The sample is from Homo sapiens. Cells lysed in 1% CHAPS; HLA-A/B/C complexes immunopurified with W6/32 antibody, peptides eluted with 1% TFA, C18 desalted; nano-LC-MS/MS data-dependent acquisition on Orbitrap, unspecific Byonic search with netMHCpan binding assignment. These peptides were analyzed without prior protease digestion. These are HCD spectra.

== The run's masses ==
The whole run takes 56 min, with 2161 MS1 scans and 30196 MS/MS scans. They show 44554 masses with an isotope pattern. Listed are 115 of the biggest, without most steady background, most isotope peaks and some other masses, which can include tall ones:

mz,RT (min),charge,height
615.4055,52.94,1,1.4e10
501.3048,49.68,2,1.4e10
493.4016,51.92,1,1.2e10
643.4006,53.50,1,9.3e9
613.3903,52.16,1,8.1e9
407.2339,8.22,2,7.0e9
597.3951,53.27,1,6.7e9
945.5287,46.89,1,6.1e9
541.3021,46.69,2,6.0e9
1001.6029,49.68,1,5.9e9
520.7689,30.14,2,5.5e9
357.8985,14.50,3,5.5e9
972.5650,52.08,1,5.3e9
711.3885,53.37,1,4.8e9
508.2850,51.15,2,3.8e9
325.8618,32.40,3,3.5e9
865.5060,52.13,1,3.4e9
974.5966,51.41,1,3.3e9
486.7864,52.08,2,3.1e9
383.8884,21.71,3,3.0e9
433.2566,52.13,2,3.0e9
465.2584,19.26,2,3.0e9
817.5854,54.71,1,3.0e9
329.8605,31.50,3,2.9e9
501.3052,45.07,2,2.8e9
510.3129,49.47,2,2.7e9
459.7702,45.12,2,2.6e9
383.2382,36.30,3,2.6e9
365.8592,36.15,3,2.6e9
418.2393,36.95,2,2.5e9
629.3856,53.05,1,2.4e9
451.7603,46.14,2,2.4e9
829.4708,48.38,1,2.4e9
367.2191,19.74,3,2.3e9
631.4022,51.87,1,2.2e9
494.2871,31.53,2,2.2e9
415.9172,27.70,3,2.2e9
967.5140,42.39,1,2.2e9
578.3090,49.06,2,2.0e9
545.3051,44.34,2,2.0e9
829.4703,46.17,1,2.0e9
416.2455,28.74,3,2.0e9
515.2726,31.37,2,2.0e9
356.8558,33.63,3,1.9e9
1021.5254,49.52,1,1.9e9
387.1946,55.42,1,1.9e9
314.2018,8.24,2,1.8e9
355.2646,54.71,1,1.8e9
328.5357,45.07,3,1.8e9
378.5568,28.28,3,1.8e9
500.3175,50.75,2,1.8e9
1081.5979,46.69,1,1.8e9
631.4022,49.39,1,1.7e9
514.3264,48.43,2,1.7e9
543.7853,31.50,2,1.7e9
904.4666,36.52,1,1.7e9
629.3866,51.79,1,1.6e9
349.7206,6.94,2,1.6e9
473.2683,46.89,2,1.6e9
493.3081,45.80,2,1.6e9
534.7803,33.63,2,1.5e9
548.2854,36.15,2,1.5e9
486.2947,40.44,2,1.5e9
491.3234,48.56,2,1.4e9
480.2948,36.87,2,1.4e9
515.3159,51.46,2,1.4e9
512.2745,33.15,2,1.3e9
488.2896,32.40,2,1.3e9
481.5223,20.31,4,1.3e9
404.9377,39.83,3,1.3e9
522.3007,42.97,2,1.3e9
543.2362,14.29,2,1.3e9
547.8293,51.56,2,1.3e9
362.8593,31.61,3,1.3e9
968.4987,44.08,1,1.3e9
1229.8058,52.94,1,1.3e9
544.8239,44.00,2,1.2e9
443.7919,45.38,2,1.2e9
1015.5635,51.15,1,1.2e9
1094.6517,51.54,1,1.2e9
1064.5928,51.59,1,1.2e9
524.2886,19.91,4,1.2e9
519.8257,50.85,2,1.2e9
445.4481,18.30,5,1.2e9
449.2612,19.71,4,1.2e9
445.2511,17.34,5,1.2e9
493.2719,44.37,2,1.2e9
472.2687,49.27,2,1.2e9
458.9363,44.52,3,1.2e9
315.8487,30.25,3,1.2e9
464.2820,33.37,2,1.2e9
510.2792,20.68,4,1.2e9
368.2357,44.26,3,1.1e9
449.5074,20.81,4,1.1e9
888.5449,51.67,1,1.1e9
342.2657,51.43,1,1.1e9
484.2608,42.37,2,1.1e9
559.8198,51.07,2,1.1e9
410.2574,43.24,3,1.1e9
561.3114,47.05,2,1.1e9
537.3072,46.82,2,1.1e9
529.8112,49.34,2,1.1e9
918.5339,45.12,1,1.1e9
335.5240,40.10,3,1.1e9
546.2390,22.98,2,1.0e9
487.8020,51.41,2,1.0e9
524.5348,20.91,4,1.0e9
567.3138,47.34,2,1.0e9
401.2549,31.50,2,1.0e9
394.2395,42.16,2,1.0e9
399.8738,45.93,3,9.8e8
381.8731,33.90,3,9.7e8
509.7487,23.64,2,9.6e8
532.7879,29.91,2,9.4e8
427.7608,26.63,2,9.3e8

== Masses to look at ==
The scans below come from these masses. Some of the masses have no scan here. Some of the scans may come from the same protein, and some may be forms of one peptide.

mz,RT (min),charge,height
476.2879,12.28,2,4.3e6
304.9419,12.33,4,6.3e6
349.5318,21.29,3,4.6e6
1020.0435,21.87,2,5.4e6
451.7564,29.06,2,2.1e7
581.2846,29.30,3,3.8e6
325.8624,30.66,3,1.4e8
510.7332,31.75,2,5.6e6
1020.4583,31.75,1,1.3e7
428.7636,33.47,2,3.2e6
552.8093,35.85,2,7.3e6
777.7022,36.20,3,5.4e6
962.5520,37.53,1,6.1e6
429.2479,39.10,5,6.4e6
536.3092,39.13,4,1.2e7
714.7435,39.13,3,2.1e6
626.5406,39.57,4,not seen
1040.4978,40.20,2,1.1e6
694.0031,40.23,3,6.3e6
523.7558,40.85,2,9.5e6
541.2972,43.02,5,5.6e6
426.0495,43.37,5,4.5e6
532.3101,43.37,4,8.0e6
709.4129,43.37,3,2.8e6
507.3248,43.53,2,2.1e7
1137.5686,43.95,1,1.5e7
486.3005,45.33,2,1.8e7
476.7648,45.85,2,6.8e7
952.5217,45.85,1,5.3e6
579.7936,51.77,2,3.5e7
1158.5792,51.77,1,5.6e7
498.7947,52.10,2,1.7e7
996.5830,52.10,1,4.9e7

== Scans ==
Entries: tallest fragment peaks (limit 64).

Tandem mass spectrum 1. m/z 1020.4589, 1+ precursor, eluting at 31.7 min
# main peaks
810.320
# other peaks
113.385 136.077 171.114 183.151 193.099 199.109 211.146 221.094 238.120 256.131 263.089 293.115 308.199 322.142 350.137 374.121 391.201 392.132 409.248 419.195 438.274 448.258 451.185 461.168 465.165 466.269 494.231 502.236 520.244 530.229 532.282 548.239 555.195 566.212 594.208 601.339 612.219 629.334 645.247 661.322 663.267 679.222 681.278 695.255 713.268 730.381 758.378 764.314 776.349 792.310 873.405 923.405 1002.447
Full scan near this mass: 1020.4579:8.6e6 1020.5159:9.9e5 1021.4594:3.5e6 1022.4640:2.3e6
Best match: PLPTGYEDE (prob. 99%)
From: Cytochrome c oxidase subunit 6A1, mitochondrial (COX6A1, P12074)
Fragment annotation: 263.089 -> y2 | 392.132 -> y3 | 555.195 -> y4 | 612.219 -> y5 | 713.268 -> y6 | 810.320 -> y7 | 923.405 -> y8 | 211.146 -> b2 | 308.199 -> b3 | 409.248 -> b4 | 466.269 -> b5 | 629.334 -> b6 | 758.378 -> b7 | 873.405 -> b8 | 374.121 -> y3-H2O | 594.208 -> y5-H2O | 695.255 -> y6-H2O | 792.310 -> y7-H2O | 448.258 -> b5-H2O | 183.151 -> a2 | 438.274 -> a5 | 601.339 -> a6 | 730.381 -> a7 | 1002.447 -> p-H2O | 171.114 -> int. PT-CO | 193.099 -> int. GY-CO | 199.109 -> int. PT | 221.094 -> int. GY | 238.120 -> int. PTG-H2O | 256.131 -> int. PTG | 293.115 -> int. YE | 322.142 -> int. TGY | 350.137 -> int. GYE | 419.195 -> int. PTGY | 451.185 -> int. TGYE | 465.165 -> int. GYED | 548.239 -> int. PTGYE | 663.267 -> int. PTGYED | 136.077 -> imm(Y)

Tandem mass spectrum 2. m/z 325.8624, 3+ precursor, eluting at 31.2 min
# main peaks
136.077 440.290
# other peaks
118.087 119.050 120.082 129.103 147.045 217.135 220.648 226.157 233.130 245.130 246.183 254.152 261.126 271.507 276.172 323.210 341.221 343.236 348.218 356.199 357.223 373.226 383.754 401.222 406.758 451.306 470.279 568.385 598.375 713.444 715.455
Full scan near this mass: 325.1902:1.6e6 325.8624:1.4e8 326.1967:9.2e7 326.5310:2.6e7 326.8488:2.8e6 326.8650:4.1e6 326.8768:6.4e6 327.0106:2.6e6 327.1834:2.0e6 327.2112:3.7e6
Best match: YPFKPPKV (prob. 99%)
From: Ubiquitin-conjugating enzyme E2 D2 (UBE2D2, P62837) (or a close relative)
Fragment annotation: 118.087 -> y1 | 246.183 -> y2 | 343.236 -> y3 | 440.290 -> y4 | 220.648 -> y4^2+ | 568.385 -> y5 | 715.455 -> y6 | 406.758 -> y7^2+ | 271.507 -> y7^3+ | 261.126 -> b2 | 233.130 -> a2 | 217.135 -> int. PF-CO | 226.157 -> int. KP | 245.130 -> int. PF | 276.172 -> int. FK | 323.210 -> int. KPP | 373.226 -> int. PFK | 451.306 -> int. KPPK | 470.279 -> int. PFKP | 120.082 -> imm(F) | 136.077 -> imm(Y)

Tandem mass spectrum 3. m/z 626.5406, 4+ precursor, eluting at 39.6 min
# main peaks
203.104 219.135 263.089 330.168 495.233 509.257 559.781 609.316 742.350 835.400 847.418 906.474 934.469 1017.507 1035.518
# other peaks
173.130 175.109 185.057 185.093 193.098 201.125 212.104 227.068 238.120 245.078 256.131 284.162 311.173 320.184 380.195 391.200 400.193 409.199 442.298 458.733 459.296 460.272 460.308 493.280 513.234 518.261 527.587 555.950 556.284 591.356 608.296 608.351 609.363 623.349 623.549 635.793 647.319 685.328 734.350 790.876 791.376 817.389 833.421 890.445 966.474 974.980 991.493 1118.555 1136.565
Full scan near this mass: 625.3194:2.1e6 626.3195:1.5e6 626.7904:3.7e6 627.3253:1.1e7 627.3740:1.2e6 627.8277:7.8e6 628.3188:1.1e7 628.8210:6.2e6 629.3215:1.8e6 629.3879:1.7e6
Best match: DGNHTLFHNPHVNPLPTGYEDE (prob. 90%)
From: Cytochrome c oxidase subunit 6A1, mitochondrial (COX6A1, P12074)
Fragment annotation: 263.089 -> y2 | 734.350 -> y13^2+ | 635.793 -> b11^2+ | 685.328 -> b12^2+ | 742.350 -> b13^2+ | 495.233 -> b13^3+ | 790.876 -> b14^2+ | 527.587 -> b14^3+ | 847.418 -> b15^2+ | 974.980 -> b18^2+ | 245.078 -> y2-H2O | 966.474 -> b18-NH3^2+ | 238.120 -> int. PTG-H2O | 256.131 -> int. PTG | 311.173 -> int. VNP | 791.376 -> b14^2+ 13C

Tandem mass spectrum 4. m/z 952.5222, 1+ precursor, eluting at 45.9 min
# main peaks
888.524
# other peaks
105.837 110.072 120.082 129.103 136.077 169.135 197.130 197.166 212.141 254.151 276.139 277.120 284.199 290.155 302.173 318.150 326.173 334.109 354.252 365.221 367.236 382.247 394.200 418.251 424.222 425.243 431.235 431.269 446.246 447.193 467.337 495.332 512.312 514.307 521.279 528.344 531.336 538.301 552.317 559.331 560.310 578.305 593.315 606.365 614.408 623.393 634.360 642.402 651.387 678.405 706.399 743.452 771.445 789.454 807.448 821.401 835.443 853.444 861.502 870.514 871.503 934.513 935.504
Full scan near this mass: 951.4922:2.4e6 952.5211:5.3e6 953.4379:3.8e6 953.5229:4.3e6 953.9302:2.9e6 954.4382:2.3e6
Best match: KM[Oxidation]GLIFEV (prob. 99%)
From: Transmembrane emp24 domain-containing protein 2 (TMED2, Q15363)
Fragment annotation: 394.200 -> y3 | 276.139 -> b2 | 446.246 -> b4 | 559.331 -> b5 | 706.399 -> b6 | 835.443 -> b7 | 212.141 -> b2-CH4SO | 382.247 -> b4-CH4SO | 495.332 -> b5-CH4SO | 642.402 -> b6-CH4SO | 771.445 -> b7-CH4SO | 418.251 -> a4 | 531.336 -> a5 | 678.405 -> a6 | 807.448 -> a7 | 888.524 -> p-CH4SO | 934.513 -> p-H2O | 935.504 -> p-NH3 | 120.082 -> imm(F)

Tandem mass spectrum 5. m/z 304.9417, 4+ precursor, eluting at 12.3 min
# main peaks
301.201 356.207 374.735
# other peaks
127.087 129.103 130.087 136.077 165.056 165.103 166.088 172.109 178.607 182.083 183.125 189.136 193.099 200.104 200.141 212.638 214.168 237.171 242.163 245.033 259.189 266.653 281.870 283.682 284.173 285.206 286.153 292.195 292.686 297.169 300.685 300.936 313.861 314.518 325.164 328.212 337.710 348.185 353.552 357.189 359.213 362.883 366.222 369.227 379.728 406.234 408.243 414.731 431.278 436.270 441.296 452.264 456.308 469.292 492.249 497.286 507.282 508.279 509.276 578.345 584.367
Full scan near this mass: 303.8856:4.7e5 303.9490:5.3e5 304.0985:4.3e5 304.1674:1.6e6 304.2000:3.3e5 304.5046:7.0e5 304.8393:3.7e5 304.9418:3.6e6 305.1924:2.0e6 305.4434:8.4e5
Best match: no reliable match

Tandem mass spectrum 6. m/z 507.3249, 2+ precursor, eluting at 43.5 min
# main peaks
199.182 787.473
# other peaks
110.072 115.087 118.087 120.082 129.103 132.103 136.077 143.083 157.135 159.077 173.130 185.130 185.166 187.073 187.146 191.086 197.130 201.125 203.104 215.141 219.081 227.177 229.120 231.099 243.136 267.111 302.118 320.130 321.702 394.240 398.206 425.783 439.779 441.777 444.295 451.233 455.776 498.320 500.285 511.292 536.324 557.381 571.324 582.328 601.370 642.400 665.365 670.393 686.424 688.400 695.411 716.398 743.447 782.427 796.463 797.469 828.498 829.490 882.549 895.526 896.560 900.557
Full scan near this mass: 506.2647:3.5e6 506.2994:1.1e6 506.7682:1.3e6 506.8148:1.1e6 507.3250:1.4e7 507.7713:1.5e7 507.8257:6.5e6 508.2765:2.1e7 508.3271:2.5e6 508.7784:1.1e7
Best match: LLTEIRAVV (prob. 99%)
From: Serine/threonine-protein kinase 17A (STK17A, Q9UEE5)
Fragment annotation: 118.087 -> y1 | 444.295 -> y4 | 557.381 -> y5 | 686.424 -> y6 | 787.473 -> y7 | 394.240 -> y7^2+ | 900.557 -> y8 | 227.177 -> b2 | 896.560 -> b8 | 882.549 -> y8-H2O | 441.777 -> y8-H2O^2+ | 439.779 -> b8-H2O^2+ | 199.182 -> a2 | 498.320 -> p-H2O^2+ | 187.146 -> int. LT-CO | 197.130 -> int. LT-H2O | 203.104 -> int. TE-CO | 215.141 -> int. LT | 231.099 -> int. TE | 243.136 -> int. EI | 500.285 -> int. TEIR

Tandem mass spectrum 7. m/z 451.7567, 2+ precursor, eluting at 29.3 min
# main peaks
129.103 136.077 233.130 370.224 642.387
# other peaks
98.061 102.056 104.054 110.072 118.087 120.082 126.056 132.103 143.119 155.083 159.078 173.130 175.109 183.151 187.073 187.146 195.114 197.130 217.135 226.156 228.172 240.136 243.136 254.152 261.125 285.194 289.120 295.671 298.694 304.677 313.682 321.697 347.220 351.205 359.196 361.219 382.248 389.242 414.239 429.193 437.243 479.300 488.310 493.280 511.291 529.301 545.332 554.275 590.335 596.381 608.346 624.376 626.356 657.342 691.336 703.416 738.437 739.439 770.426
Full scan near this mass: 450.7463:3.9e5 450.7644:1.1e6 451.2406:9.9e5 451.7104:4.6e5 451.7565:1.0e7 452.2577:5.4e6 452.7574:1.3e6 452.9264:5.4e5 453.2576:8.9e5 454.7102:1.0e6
Best match: YPPGVKEI (prob. 99%)
From: Sister chromatid cohesion protein PDS5 homolog A (PDS5A, Q29RF7) (or a close relative)
Fragment annotation: 132.103 -> y1 | 389.242 -> y3 | 488.310 -> y4 | 545.332 -> y5 | 642.387 -> y6 | 321.697 -> y6^2+ | 739.439 -> y7 | 370.224 -> y7^2+ | 261.125 -> b2 | 243.136 -> y2-H2O | 624.376 -> y6-H2O | 361.219 -> y7-H2O^2+ | 233.130 -> a2 | 155.083 -> int. PG | 195.114 -> int. PP | 228.172 -> int. VK | 254.152 -> int. PGV | 285.194 -> int. GVK | 351.205 -> int. PPGV | 382.248 -> int. PGVK | 414.239 -> int. GVKE | 479.300 -> int. PPGVK | 511.291 -> int. PGVKE | 608.346 -> int. PPGVKE | 102.056 -> imm(E) | 136.077 -> imm(Y)

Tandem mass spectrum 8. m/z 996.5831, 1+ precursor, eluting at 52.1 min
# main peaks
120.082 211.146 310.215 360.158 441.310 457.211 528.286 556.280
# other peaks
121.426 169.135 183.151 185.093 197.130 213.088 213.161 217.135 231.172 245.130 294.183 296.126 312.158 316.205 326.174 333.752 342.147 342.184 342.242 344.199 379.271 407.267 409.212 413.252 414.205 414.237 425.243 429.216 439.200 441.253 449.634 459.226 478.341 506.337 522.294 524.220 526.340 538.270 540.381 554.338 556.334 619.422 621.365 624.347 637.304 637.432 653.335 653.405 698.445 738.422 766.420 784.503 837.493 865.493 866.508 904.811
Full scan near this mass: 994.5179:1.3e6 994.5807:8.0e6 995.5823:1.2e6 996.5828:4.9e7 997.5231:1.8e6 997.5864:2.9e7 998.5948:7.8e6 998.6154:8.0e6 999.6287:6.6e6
Best match: DPFPVPLVI (prob. 99%)
From: Cytoplasmic dynein 2 light intermediate chain 1 (DYNC2LI1, Q8TCX1)
Fragment annotation: 231.172 -> y2 | 441.310 -> y4 | 540.381 -> y5 | 637.432 -> y6 | 784.503 -> y7 | 213.088 -> b2 | 360.158 -> b3 | 457.211 -> b4 | 556.280 -> b5 | 653.335 -> b6 | 766.420 -> b7 | 865.493 -> b8 | 213.161 -> y2-H2O | 439.200 -> b4-H2O | 538.270 -> b5-H2O | 185.093 -> a2 | 429.216 -> a4 | 528.286 -> a5 | 738.422 -> a7 | 837.493 -> a8 | 169.135 -> int. PV-CO | 183.151 -> int. PL-CO | 197.130 -> int. PV | 211.146 -> int. PL | 217.135 -> int. PF-CO | 245.130 -> int. PF | 294.183 -> int. PVP | 310.215 -> int. VPL | 342.184 -> int. PFP | 344.199 -> int. FPV | 407.267 -> int. PVPL | 441.253 -> int. PFPV | 506.337 -> int. PVPLV | 120.082 -> imm(F)

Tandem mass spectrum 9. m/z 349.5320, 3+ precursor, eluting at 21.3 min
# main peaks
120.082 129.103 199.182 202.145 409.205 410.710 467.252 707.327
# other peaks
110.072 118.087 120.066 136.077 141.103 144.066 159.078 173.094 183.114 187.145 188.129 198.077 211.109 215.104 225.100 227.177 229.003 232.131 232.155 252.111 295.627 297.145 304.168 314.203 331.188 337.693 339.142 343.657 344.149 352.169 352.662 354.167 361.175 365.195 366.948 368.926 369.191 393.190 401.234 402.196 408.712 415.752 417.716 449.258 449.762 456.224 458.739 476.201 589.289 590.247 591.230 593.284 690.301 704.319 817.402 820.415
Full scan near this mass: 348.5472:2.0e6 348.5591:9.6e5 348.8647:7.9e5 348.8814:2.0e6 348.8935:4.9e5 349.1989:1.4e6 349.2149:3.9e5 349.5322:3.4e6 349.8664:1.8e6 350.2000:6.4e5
Best match: LLLNHSHNV (prob. 99%)
From: Myb-binding protein 1A (MYBBP1A, Q9BQG0)
Fragment annotation: 118.087 -> y1 | 232.131 -> y2 | 369.191 -> y3 | 456.224 -> y4 | 593.284 -> y5 | 297.145 -> y5^2+ | 707.327 -> y6 | 354.167 -> y6^2+ | 820.415 -> y7 | 410.710 -> y7^2+ | 467.252 -> y8^2+ | 227.177 -> b2 | 215.104 -> y2-NH3 | 690.301 -> y6-NH3 | 402.196 -> y7-NH3^2+ | 458.739 -> y8-NH3^2+ | 331.188 -> b6-NH3^2+ | 199.182 -> a2 | 225.100 -> int. HS | 252.111 -> int. NH | 339.142 -> int. NHS | 365.195 -> int. LNH | 476.201 -> int. NHSH | 110.072 -> imm(H)

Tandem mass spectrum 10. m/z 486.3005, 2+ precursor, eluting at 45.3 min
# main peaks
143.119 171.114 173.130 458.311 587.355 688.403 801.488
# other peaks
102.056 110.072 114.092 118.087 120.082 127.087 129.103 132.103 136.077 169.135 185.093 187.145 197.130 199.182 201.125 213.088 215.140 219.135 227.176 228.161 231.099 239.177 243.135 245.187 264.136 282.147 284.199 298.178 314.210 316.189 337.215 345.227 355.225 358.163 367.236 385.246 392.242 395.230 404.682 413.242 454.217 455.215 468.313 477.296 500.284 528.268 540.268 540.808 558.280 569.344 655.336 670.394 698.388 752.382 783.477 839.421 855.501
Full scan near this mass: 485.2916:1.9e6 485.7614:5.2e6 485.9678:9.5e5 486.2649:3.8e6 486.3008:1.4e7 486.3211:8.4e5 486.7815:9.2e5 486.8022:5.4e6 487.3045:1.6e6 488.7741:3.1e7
Best match: GLLTEIRAV (prob. 99%)
From: Serine/threonine-protein kinase 17A (STK17A, Q9UEE5)
Fragment annotation: 118.087 -> y1 | 345.227 -> y3 | 458.311 -> y4 | 587.355 -> y5 | 688.403 -> y6 | 801.488 -> y7 | 171.114 -> b2 | 284.199 -> b3 | 385.246 -> b4 | 783.477 -> b7 | 392.242 -> b7^2+ | 569.344 -> y5-H2O | 670.394 -> y6-H2O | 367.236 -> b4-H2O | 143.119 -> a2 | 477.296 -> p-H2O^2+ | 187.145 -> int. LT-CO | 197.130 -> int. LT-H2O | 199.182 -> int. LL-CO | 213.088 -> int. TE-H2O | 215.140 -> int. LT | 227.176 -> int. LL | 231.099 -> int. TE | 243.135 -> int. EI | 500.284 -> int. TEIR | 102.056 -> imm(E)

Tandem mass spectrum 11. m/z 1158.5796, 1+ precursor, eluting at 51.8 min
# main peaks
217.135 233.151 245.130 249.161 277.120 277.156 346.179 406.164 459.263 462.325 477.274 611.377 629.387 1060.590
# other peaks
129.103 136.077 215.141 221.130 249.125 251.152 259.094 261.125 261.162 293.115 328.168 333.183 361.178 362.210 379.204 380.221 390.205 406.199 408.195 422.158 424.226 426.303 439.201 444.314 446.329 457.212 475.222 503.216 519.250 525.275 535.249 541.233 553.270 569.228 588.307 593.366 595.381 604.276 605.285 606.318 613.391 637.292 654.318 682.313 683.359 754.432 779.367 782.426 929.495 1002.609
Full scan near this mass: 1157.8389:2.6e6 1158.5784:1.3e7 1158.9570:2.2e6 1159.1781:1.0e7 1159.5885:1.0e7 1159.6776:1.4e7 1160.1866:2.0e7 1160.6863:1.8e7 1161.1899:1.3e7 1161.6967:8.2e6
Best match: YIFEEPFTI (prob. 99%)
From: ATP-dependent 6-phosphofructokinase, muscle type (PFKM, P08237)
Fragment annotation: 233.151 -> y2 | 380.221 -> y3 | 477.274 -> y4 | 606.318 -> y5 | 277.156 -> b2 | 424.226 -> b3 | 553.270 -> b4 | 682.313 -> b5 | 779.367 -> b6 | 215.141 -> y2-H2O | 362.210 -> y3-H2O | 459.263 -> y4-H2O | 588.307 -> y5-H2O | 249.161 -> a2 | 525.275 -> a4 | 654.318 -> a5 | 328.168 -> int. PFT-H2O | 346.179 -> int. PFT | 390.205 -> int. IFE | 406.164 -> int. FEE | 475.222 -> int. EPFT | 503.216 -> int. FEEP | 519.250 -> int. IFEE | 136.077 -> imm(Y)

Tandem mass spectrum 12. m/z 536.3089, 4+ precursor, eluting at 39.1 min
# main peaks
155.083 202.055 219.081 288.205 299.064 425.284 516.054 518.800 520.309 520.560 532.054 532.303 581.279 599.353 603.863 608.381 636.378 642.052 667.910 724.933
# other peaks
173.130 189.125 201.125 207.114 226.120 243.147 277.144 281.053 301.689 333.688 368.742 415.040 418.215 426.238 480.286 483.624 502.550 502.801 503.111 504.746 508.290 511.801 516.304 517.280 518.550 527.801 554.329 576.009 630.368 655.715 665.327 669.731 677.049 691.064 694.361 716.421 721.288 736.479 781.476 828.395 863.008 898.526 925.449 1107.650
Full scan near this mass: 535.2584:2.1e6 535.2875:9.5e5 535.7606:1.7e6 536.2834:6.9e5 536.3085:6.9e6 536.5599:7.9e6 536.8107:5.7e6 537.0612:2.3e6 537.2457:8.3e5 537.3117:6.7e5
Best match: AM[Oxidation]KAYINKVEELKKKYGI (prob. 99%)
From: Acyl-CoA-binding protein (DBI, P07108)
Fragment annotation: 189.125 -> y2 | 480.286 -> y4 | 608.381 -> y5 | 736.479 -> y6 | 368.742 -> y6^2+ | 425.284 -> y7^2+ | 1107.650 -> y9 | 554.329 -> y9^2+ | 603.863 -> y10^2+ | 667.910 -> y11^2+ | 724.933 -> y12^2+ | 483.624 -> y12^3+ | 781.476 -> y13^2+ | 863.008 -> y14^2+ | 898.526 -> y15^2+ | 599.353 -> y15^3+ | 642.052 -> y16^3+ | 691.064 -> y17^3+ | 518.550 -> y17^4+ | 219.081 -> b2 | 418.215 -> b4 | 581.279 -> b5 | 694.361 -> b6 | 716.421 -> y12-NH3^2+ | 155.083 -> b2-CH4SO | 517.280 -> b5-CH4SO | 630.368 -> b6-CH4SO | 520.309 -> p-CH4SO^4+ | 532.054 -> p-NH3^4+ | 243.147 -> int. NK | 518.800 -> y17^4+ 13C | 520.560 -> p-CH4SO^4+ 13C | 532.303 -> p-NH3^4+ 13C

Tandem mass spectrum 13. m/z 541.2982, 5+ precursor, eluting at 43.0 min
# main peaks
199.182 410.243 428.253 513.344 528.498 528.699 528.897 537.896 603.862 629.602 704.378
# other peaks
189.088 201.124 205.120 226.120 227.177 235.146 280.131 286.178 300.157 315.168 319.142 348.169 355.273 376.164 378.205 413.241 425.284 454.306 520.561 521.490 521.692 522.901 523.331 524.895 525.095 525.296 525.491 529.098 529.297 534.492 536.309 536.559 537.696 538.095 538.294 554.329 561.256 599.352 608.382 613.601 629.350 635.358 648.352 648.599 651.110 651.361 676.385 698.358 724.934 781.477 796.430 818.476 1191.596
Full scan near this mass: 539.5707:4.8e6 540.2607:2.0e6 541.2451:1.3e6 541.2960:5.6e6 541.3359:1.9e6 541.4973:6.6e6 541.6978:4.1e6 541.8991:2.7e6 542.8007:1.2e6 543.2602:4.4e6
Compared with scan 12, the neutral mass is about 560.25 Da heavier. Recurring here: scan 12's y5, y7^2+, y9^2+, y10^2+, y12^2+, y13^2+ and y15^3+.
Best match: TSKEDAM[Oxidation]KAYINKVEELKKKYGI (prob. 90%)
From: Acyl-CoA-binding protein (DBI, P07108)
Fragment annotation: 608.382 -> y5 | 425.284 -> y7^2+ | 554.329 -> y9^2+ | 603.862 -> y10^2+ | 724.934 -> y12^2+ | 781.477 -> y13^2+ | 599.352 -> y15^3+ | 189.088 -> b2 | 561.256 -> b5 | 300.157 -> b3-NH3 | 528.498 -> p-CH4SO^5+ | 537.696 -> p-H2O^5+ | 537.896 -> p-NH3^5+ | 528.699 -> p-CH4SO^5+ 13C | 528.897 -> p-CH4SO^5+ 13C2 | 529.098 -> p-CH4SO^5+ 13C3 | 538.095 -> p-NH3^5+ 13C | 538.294 -> p-NH3^5+ 13C2

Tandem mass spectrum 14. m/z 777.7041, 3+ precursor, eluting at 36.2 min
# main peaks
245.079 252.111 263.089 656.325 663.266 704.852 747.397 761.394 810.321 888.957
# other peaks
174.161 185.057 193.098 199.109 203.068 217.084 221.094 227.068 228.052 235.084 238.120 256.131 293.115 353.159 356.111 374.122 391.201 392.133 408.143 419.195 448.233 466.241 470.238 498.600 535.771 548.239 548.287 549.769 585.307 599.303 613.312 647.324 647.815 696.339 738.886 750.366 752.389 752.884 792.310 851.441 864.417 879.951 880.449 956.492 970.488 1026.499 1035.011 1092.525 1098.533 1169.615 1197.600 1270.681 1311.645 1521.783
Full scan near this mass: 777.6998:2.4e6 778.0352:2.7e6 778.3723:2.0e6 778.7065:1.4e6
Against scan 3, this peptide measures about 172.04 Da lighter. Recurring here: that scan's y2. Shifted by that mass, divided by the ion's charge: scan 3's b11^2+ to 549.769 (b9^2+ here), b12^2+ to 599.303 (b10^2+ here), b13^2+ to 656.325 (b11^2+ here), b14^2+ to 704.852 (b12^2+ here), b15^2+ to 761.394 (b13^2+ here).
Best match: NHTLFHNPHVNPLPTGYEDE (prob. 99%)
From: Cytochrome c oxidase subunit 6A1, mitochondrial (COX6A1, P12074)
Fragment annotation: 263.089 -> y2 | 392.133 -> y3 | 810.321 -> y7 | 252.111 -> b2 | 353.159 -> b3 | 466.241 -> b4 | 613.312 -> b5 | 750.366 -> b6 | 864.417 -> b7 | 1098.533 -> b9 | 549.769 -> b9^2+ | 1197.600 -> b10 | 599.303 -> b10^2+ | 1311.645 -> b11 | 656.325 -> b11^2+ | 704.852 -> b12^2+ | 1521.783 -> b13 | 761.394 -> b13^2+ | 888.957 -> b16^2+ | 970.488 -> b17^2+ | 1035.011 -> b18^2+ | 1092.525 -> b19^2+ | 245.079 -> y2-H2O | 374.122 -> y3-H2O | 792.310 -> y7-H2O | 235.084 -> b2-NH3 | 448.233 -> b4-H2O | 647.324 -> b11-H2O^2+ | 647.815 -> b11-NH3^2+ | 696.339 -> b12-NH3^2+ | 752.389 -> b13-H2O^2+ | 752.884 -> b13-NH3^2+ | 851.441 -> b15-H2O^2+ | 879.951 -> b16-H2O^2+ | 880.449 -> b16-NH3^2+ | 1026.499 -> b18-NH3^2+ | 193.098 -> int. GY-CO | 199.109 -> int. PT | 221.094 -> int. GY | 238.120 -> int. PTG-H2O | 256.131 -> int. PTG | 293.115 -> int. YE | 408.143 -> int. YED | 419.195 -> int. PTGY | 548.239 -> int. PTGYE | 663.266 -> int. PTGYED

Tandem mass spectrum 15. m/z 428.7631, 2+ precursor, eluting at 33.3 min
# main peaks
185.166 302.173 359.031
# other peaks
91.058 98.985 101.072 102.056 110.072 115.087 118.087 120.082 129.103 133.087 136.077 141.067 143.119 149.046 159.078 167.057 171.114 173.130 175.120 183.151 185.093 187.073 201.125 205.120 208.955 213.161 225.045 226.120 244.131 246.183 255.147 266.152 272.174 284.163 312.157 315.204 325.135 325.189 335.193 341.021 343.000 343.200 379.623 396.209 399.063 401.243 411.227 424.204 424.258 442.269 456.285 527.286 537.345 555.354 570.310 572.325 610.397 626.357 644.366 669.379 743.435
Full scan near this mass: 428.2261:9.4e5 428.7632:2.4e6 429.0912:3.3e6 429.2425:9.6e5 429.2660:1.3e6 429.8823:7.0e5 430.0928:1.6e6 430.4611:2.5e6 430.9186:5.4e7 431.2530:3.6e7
Best match: IVDKVPSV (prob. 99%)
From: Coatomer subunit gamma-1 (COPG1, Q9Y678)
Fragment annotation: 118.087 -> y1 | 205.120 -> y2 | 302.173 -> y3 | 401.243 -> y4 | 644.366 -> y6 | 743.435 -> y7 | 213.161 -> b2 | 456.285 -> b4 | 555.354 -> b5 | 284.163 -> y3-H2O | 626.357 -> y6-H2O | 537.345 -> b5-H2O | 185.166 -> a2 | 343.200 -> int. VDK | 442.269 -> int. VDKV

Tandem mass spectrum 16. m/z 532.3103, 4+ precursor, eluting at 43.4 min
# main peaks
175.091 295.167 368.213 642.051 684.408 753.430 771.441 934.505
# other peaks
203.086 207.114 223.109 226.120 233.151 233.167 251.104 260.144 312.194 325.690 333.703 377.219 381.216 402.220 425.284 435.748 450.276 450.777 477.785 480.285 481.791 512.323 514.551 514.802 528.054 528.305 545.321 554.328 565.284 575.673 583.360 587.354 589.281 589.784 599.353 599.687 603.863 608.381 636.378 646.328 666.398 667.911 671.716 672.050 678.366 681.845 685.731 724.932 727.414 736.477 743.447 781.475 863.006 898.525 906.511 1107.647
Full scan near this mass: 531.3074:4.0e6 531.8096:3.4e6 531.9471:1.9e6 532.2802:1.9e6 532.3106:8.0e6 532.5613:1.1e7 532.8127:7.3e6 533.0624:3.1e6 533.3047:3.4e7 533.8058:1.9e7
Against scan 12, this peptide measures about 15.99 Da lighter. The peaks in common include scan 12's y10^2+, y11^2+, y12^2+, y13^2+, y14^2+, y15^2+, y15^3+ and y16^3+. Shifted by that mass, divided by the ion's charge: that scan's b2 to 203.086, b4 to 402.220, b5 to 565.284, b6 to 678.366, y17^3+ to 685.731.
Best match: AMKAYINKVEELKKKYGI (prob. 99%)
From: Acyl-CoA-binding protein (DBI, P07108)
Fragment annotation: 480.285 -> y4 | 608.381 -> y5 | 736.477 -> y6 | 425.284 -> y7^2+ | 1107.647 -> y9 | 554.328 -> y9^2+ | 603.863 -> y10^2+ | 667.911 -> y11^2+ | 724.932 -> y12^2+ | 781.475 -> y13^2+ | 863.006 -> y14^2+ | 575.673 -> y14^3+ | 898.525 -> y15^2+ | 599.353 -> y15^3+ | 642.051 -> y16^3+ | 481.791 -> y16^4+ | 685.731 -> y17^3+ | 514.551 -> y17^4+ | 203.086 -> b2 | 402.220 -> b4 | 565.284 -> b5 | 678.366 -> b6 | 545.321 -> y9-H2O^2+ | 175.091 -> a2 | 528.054 -> p-NH3^4+ | 514.802 -> y17^4+ 13C | 528.305 -> p-NH3^4+ 13C | 599.687 -> y15^3+ 13C

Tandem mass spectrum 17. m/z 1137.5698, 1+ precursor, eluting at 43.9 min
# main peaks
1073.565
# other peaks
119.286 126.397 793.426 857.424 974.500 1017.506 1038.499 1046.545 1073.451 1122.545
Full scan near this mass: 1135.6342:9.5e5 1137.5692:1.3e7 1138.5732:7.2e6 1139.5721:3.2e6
Best match: [Gln->pyro-Glu]-QM[Oxidation]ISRIEYV (prob. 60%)
From: Casein kinase I isoform alpha-like (CSNK1A1L, Q8N752) (or a close relative), if the peptide is right
Fragment annotation: 857.424 -> b7 | 793.426 -> b7-CH4SO | 1073.565 -> p-CH4SO

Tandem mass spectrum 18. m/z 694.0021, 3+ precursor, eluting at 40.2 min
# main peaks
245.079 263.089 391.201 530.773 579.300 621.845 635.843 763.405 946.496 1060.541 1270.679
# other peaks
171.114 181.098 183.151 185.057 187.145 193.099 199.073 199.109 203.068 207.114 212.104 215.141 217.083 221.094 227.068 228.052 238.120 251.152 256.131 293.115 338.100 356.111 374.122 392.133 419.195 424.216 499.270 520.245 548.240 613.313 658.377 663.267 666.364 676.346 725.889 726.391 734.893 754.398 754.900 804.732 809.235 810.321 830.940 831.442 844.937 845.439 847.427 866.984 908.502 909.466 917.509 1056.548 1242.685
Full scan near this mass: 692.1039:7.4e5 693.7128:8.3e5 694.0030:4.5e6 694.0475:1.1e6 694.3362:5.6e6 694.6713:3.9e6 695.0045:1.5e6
Against scan 14, this peptide measures about 251.11 Da lighter. Shared peaks include that scan's y2, y3 and y7. Shifted by that mass, divided by the ion's charge: scan 14's b4 to 215.141 (b2 here), b6 to 499.270 (b4 here), b7 to 613.313 (b5 here), b9 to 847.427 (b7 here), b9^2+ to 424.216 (b7^2+ here).
Best match: TLFHNPHVNPLPTGYEDE (prob. 99%)
From: Cytochrome c oxidase subunit 6A1, mitochondrial (COX6A1, P12074)
Fragment annotation: 263.089 -> y2 | 392.133 -> y3 | 810.321 -> y7 | 215.141 -> b2 | 499.270 -> b4 | 613.313 -> b5 | 847.427 -> b7 | 424.216 -> b7^2+ | 946.496 -> b8 | 1060.541 -> b9 | 530.773 -> b9^2+ | 579.300 -> b10^2+ | 1270.679 -> b11 | 635.843 -> b11^2+ | 734.893 -> b13^2+ | 763.405 -> b14^2+ | 844.937 -> b15^2+ | 909.466 -> b16^2+ | 245.079 -> y2-H2O | 374.122 -> y3-H2O | 725.889 -> b13-H2O^2+ | 754.398 -> b14-H2O^2+ | 187.145 -> a2 | 1242.685 -> a11 | 171.114 -> int. PT-CO | 181.098 -> int. PT-H2O | 193.099 -> int. GY-CO | 199.109 -> int. PT | 212.104 -> int. NP | 221.094 -> int. GY | 238.120 -> int. PTG-H2O | 256.131 -> int. PTG | 293.115 -> int. YE | 419.195 -> int. PTGY | 548.240 -> int. PTGYE | 663.267 -> int. PTGYED | 726.391 -> b13-H2O^2+ 13C | 754.900 -> b14-H2O^2+ 13C | 845.439 -> b15^2+ 13C

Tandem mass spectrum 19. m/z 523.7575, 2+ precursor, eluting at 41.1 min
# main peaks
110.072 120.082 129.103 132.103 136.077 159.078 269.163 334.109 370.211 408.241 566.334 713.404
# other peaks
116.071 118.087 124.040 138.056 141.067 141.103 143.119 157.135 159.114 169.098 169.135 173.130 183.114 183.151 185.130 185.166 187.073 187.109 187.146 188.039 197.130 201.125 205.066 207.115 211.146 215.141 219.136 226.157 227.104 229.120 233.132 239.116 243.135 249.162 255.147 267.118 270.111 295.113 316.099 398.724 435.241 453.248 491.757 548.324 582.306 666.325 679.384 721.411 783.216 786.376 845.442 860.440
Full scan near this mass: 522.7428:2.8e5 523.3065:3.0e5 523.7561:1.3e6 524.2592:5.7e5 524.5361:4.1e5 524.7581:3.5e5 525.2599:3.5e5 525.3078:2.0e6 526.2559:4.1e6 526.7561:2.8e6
Best match: DAM[Oxidation]FPVTHI (prob. 99%)
From: cAMP-dependent protein kinase type I-beta regulatory subunit (PRKAR1B, P31321)
Fragment annotation: 132.103 -> y1 | 269.163 -> y2 | 370.211 -> y3 | 566.334 -> y5 | 713.404 -> y6 | 860.440 -> y7 | 187.073 -> b2 | 334.109 -> b3 | 548.324 -> y5-H2O | 270.111 -> b3-CH4SO | 316.099 -> b3-H2O | 159.078 -> a2 | 491.757 -> p-CH4SO^2+ | 435.241 -> int. PVTH | 110.072 -> imm(H) | 120.082 -> imm(F)

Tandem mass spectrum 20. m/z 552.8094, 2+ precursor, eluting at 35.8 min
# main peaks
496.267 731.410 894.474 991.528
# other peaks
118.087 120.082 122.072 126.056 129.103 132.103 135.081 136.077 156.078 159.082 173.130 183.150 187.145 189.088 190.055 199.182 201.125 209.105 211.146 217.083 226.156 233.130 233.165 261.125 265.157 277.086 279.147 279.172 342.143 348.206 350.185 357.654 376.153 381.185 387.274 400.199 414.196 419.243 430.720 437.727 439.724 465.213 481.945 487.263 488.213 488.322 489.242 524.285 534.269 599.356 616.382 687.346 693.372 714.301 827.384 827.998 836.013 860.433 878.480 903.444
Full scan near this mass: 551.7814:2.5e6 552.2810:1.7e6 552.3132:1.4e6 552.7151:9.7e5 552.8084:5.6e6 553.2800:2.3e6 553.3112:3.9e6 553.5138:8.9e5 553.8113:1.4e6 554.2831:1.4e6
Best match: LPYDQTRVI (prob. 99%)
From: Tyrosine-protein phosphatase non-receptor type 18 (PTPN18, Q99952)
Fragment annotation: 132.103 -> y1 | 387.274 -> y3 | 488.322 -> y4 | 616.382 -> y5 | 731.410 -> y6 | 894.474 -> y7 | 991.528 -> y8 | 496.267 -> y8^2+ | 211.146 -> b2 | 489.242 -> b4 | 437.727 -> b7^2+ | 487.263 -> b8^2+ | 599.356 -> y5-NH3 | 183.150 -> a2 | 233.130 -> int. PY-CO | 261.125 -> int. PY | 376.153 -> int. PYD | 136.077 -> imm(Y)

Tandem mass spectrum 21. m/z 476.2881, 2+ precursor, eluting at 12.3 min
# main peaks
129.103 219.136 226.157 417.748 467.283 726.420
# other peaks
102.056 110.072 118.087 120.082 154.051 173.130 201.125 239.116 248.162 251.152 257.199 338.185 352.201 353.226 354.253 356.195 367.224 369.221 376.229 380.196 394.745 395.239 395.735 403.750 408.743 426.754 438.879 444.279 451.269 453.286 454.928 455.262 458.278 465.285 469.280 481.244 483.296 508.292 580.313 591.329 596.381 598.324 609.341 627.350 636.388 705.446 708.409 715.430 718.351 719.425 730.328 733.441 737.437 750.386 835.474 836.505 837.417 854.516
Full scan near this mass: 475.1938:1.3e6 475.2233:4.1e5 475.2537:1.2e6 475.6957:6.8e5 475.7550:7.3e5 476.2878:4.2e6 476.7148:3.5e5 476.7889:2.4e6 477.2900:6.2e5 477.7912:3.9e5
Best match: PKKEIHTV (prob. 99%)
From: Serine/threonine-protein phosphatase 2A activator (PTPA, Q15257)
Fragment annotation: 118.087 -> y1 | 219.136 -> y2 | 356.195 -> y3 | 469.280 -> y4 | 598.324 -> y5 | 726.420 -> y6 | 854.516 -> y7 | 226.157 -> b2 | 354.253 -> b3 | 483.296 -> b4 | 596.381 -> b5 | 733.441 -> b6 | 367.224 -> b6^2+ | 417.748 -> b7^2+ | 201.125 -> y2-H2O | 338.185 -> y3-H2O | 451.269 -> y4-H2O | 580.313 -> y5-H2O | 708.409 -> y6-H2O | 836.505 -> y7-H2O | 465.285 -> b4-H2O | 715.430 -> b6-H2O | 408.743 -> b7-H2O^2+ | 705.446 -> a6 | 467.283 -> p-H2O^2+ | 239.116 -> int. HT | 251.152 -> int. IH | 257.199 -> int. KK | 352.201 -> int. IHT | 380.196 -> int. EIH | 481.244 -> int. EIHT | 508.292 -> int. KEIH | 102.056 -> imm(E) | 110.072 -> imm(H)

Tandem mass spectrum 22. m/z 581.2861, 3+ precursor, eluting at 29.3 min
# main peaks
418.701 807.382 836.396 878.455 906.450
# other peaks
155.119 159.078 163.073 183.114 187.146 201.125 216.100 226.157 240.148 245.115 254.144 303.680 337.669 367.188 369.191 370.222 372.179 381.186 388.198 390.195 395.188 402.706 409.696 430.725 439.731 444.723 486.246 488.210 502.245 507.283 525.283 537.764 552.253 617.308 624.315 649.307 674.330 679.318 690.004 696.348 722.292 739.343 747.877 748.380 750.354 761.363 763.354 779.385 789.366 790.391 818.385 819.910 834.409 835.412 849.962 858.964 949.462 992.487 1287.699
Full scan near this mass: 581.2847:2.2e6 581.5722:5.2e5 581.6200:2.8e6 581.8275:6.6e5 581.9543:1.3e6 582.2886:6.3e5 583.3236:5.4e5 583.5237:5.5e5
Best match: PAVPSHSMVGITMDVGGS (prob. 25%)
From: DNA-binding protein RFX2 (RFX2, P48378), if the peptide is right
Fragment annotation: 163.073 -> y2 | 836.396 -> y9 | 807.382 -> b8 | 906.450 -> b9 | 790.391 -> b16^2+ | 761.363 -> y8-H2O | 818.385 -> y9-H2O | 789.366 -> b8-H2O | 395.188 -> b8-H2O^2+ | 444.723 -> b9-H2O^2+

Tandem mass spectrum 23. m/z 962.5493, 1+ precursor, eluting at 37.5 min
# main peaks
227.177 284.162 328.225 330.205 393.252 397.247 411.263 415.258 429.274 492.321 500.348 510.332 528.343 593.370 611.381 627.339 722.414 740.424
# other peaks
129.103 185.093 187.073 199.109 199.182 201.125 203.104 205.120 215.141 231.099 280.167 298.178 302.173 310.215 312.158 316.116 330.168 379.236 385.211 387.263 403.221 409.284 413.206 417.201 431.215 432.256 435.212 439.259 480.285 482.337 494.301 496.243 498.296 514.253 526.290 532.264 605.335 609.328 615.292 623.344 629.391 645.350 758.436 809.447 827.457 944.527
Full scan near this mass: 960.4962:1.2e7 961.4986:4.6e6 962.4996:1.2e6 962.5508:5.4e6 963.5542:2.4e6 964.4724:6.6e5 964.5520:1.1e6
Best match: ILTTVTESV (prob. 99%)
From: CD109 antigen (CD109, Q6YHK3)
Fragment annotation: 205.120 -> y2 | 435.212 -> y4 | 227.177 -> b2 | 328.225 -> b3 | 429.274 -> b4 | 528.343 -> b5 | 629.391 -> b6 | 758.436 -> b7 | 417.201 -> y4-H2O | 411.263 -> b4-H2O | 510.332 -> b5-H2O | 611.381 -> b6-H2O | 740.424 -> b7-H2O | 827.457 -> b8-H2O | 199.182 -> a2 | 500.348 -> a5 | 284.162 -> int. TTV-H2O | 302.173 -> int. TTV | 312.158 -> int. VTE-H2O | 330.168 -> int. VTE | 403.221 -> int. TTVT | 415.258 -> int. LTTV | 431.215 -> int. TVTE

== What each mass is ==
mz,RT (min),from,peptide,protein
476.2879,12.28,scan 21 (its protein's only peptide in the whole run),PKKEIHTV,PTPA (rests on one peptide)
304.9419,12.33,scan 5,unassigned,-
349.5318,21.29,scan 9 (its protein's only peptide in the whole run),LLLNHSHNV,MYBBP1A (rests on one peptide)
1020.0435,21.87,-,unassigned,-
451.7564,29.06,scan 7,YPPGVKEI,PDS5A (or a close relative)
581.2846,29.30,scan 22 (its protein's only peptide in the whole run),PAVPSHSMVGITMDVGGS (only a guess),"RFX2, if the peptide is right (rests on one peptide)"
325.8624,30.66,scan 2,YPFKPPKV,UBE2D2 (or a close relative)
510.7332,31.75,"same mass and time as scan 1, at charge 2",PLPTGYEDE,COX6A1
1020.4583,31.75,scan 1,PLPTGYEDE,COX6A1
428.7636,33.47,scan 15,IVDKVPSV,COPG1
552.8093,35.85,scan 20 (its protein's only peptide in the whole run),LPYDQTRVI,PTPN18 (rests on one peptide)
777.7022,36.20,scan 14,NHTLFHNPHVNPLPTGYEDE,COX6A1
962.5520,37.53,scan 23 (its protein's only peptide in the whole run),ILTTVTESV,CD109 (rests on one peptide)
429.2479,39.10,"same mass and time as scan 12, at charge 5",AM[Oxidation]KAYINKVEELKKKYGI,DBI
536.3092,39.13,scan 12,AM[Oxidation]KAYINKVEELKKKYGI,DBI
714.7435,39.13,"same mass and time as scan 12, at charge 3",AM[Oxidation]KAYINKVEELKKKYGI,DBI
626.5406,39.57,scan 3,DGNHTLFHNPHVNPLPTGYEDE,COX6A1
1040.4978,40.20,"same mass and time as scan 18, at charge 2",TLFHNPHVNPLPTGYEDE,COX6A1
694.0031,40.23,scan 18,TLFHNPHVNPLPTGYEDE,COX6A1
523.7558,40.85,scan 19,DAM[Oxidation]FPVTHI,PRKAR1B
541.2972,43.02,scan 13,TSKEDAM[Oxidation]KAYINKVEELKKKYGI,DBI
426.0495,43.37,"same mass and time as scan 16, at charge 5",AMKAYINKVEELKKKYGI,DBI
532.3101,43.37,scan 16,AMKAYINKVEELKKKYGI,DBI
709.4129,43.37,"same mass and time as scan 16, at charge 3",AMKAYINKVEELKKKYGI,DBI
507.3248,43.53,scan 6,LLTEIRAVV,STK17A
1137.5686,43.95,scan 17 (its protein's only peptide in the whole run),[Gln->pyro-Glu]-QM[Oxidation]ISRIEYV (uncertain),"CSNK1A1L (or a close relative), if the peptide is right (rests on one peptide)"
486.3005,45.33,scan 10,GLLTEIRAV,STK17A
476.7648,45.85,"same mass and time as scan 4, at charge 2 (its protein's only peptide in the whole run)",KM[Oxidation]GLIFEV,TMED2 (rests on one peptide)
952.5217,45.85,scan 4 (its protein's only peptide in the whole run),KM[Oxidation]GLIFEV,TMED2 (rests on one peptide)
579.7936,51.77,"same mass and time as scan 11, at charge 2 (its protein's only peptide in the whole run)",YIFEEPFTI,PFKM (rests on one peptide)
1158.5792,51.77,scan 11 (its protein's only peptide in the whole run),YIFEEPFTI,PFKM (rests on one peptide)
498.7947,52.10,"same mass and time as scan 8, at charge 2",DPFPVPLVI,DYNC2LI1
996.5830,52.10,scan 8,DPFPVPLVI,DYNC2LI1

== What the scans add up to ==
- Scans 1, 3, 14 and 18: 4 peptides of Cytochrome c oxidase subunit 6A1, mitochondrial (COX6A1, P12074). These scans cover residues 88-109 of its 109 residues.
- Scans 6 and 10: 2 peptides of Serine/threonine-protein kinase 17A (STK17A, Q9UEE5). These scans cover residues 41-50 of its 414 residues.
- Scans 12, 13 and 16: 2 peptides of Acyl-CoA-binding protein (DBI, P07108). These scans cover residues 65-87 of its 87 residues.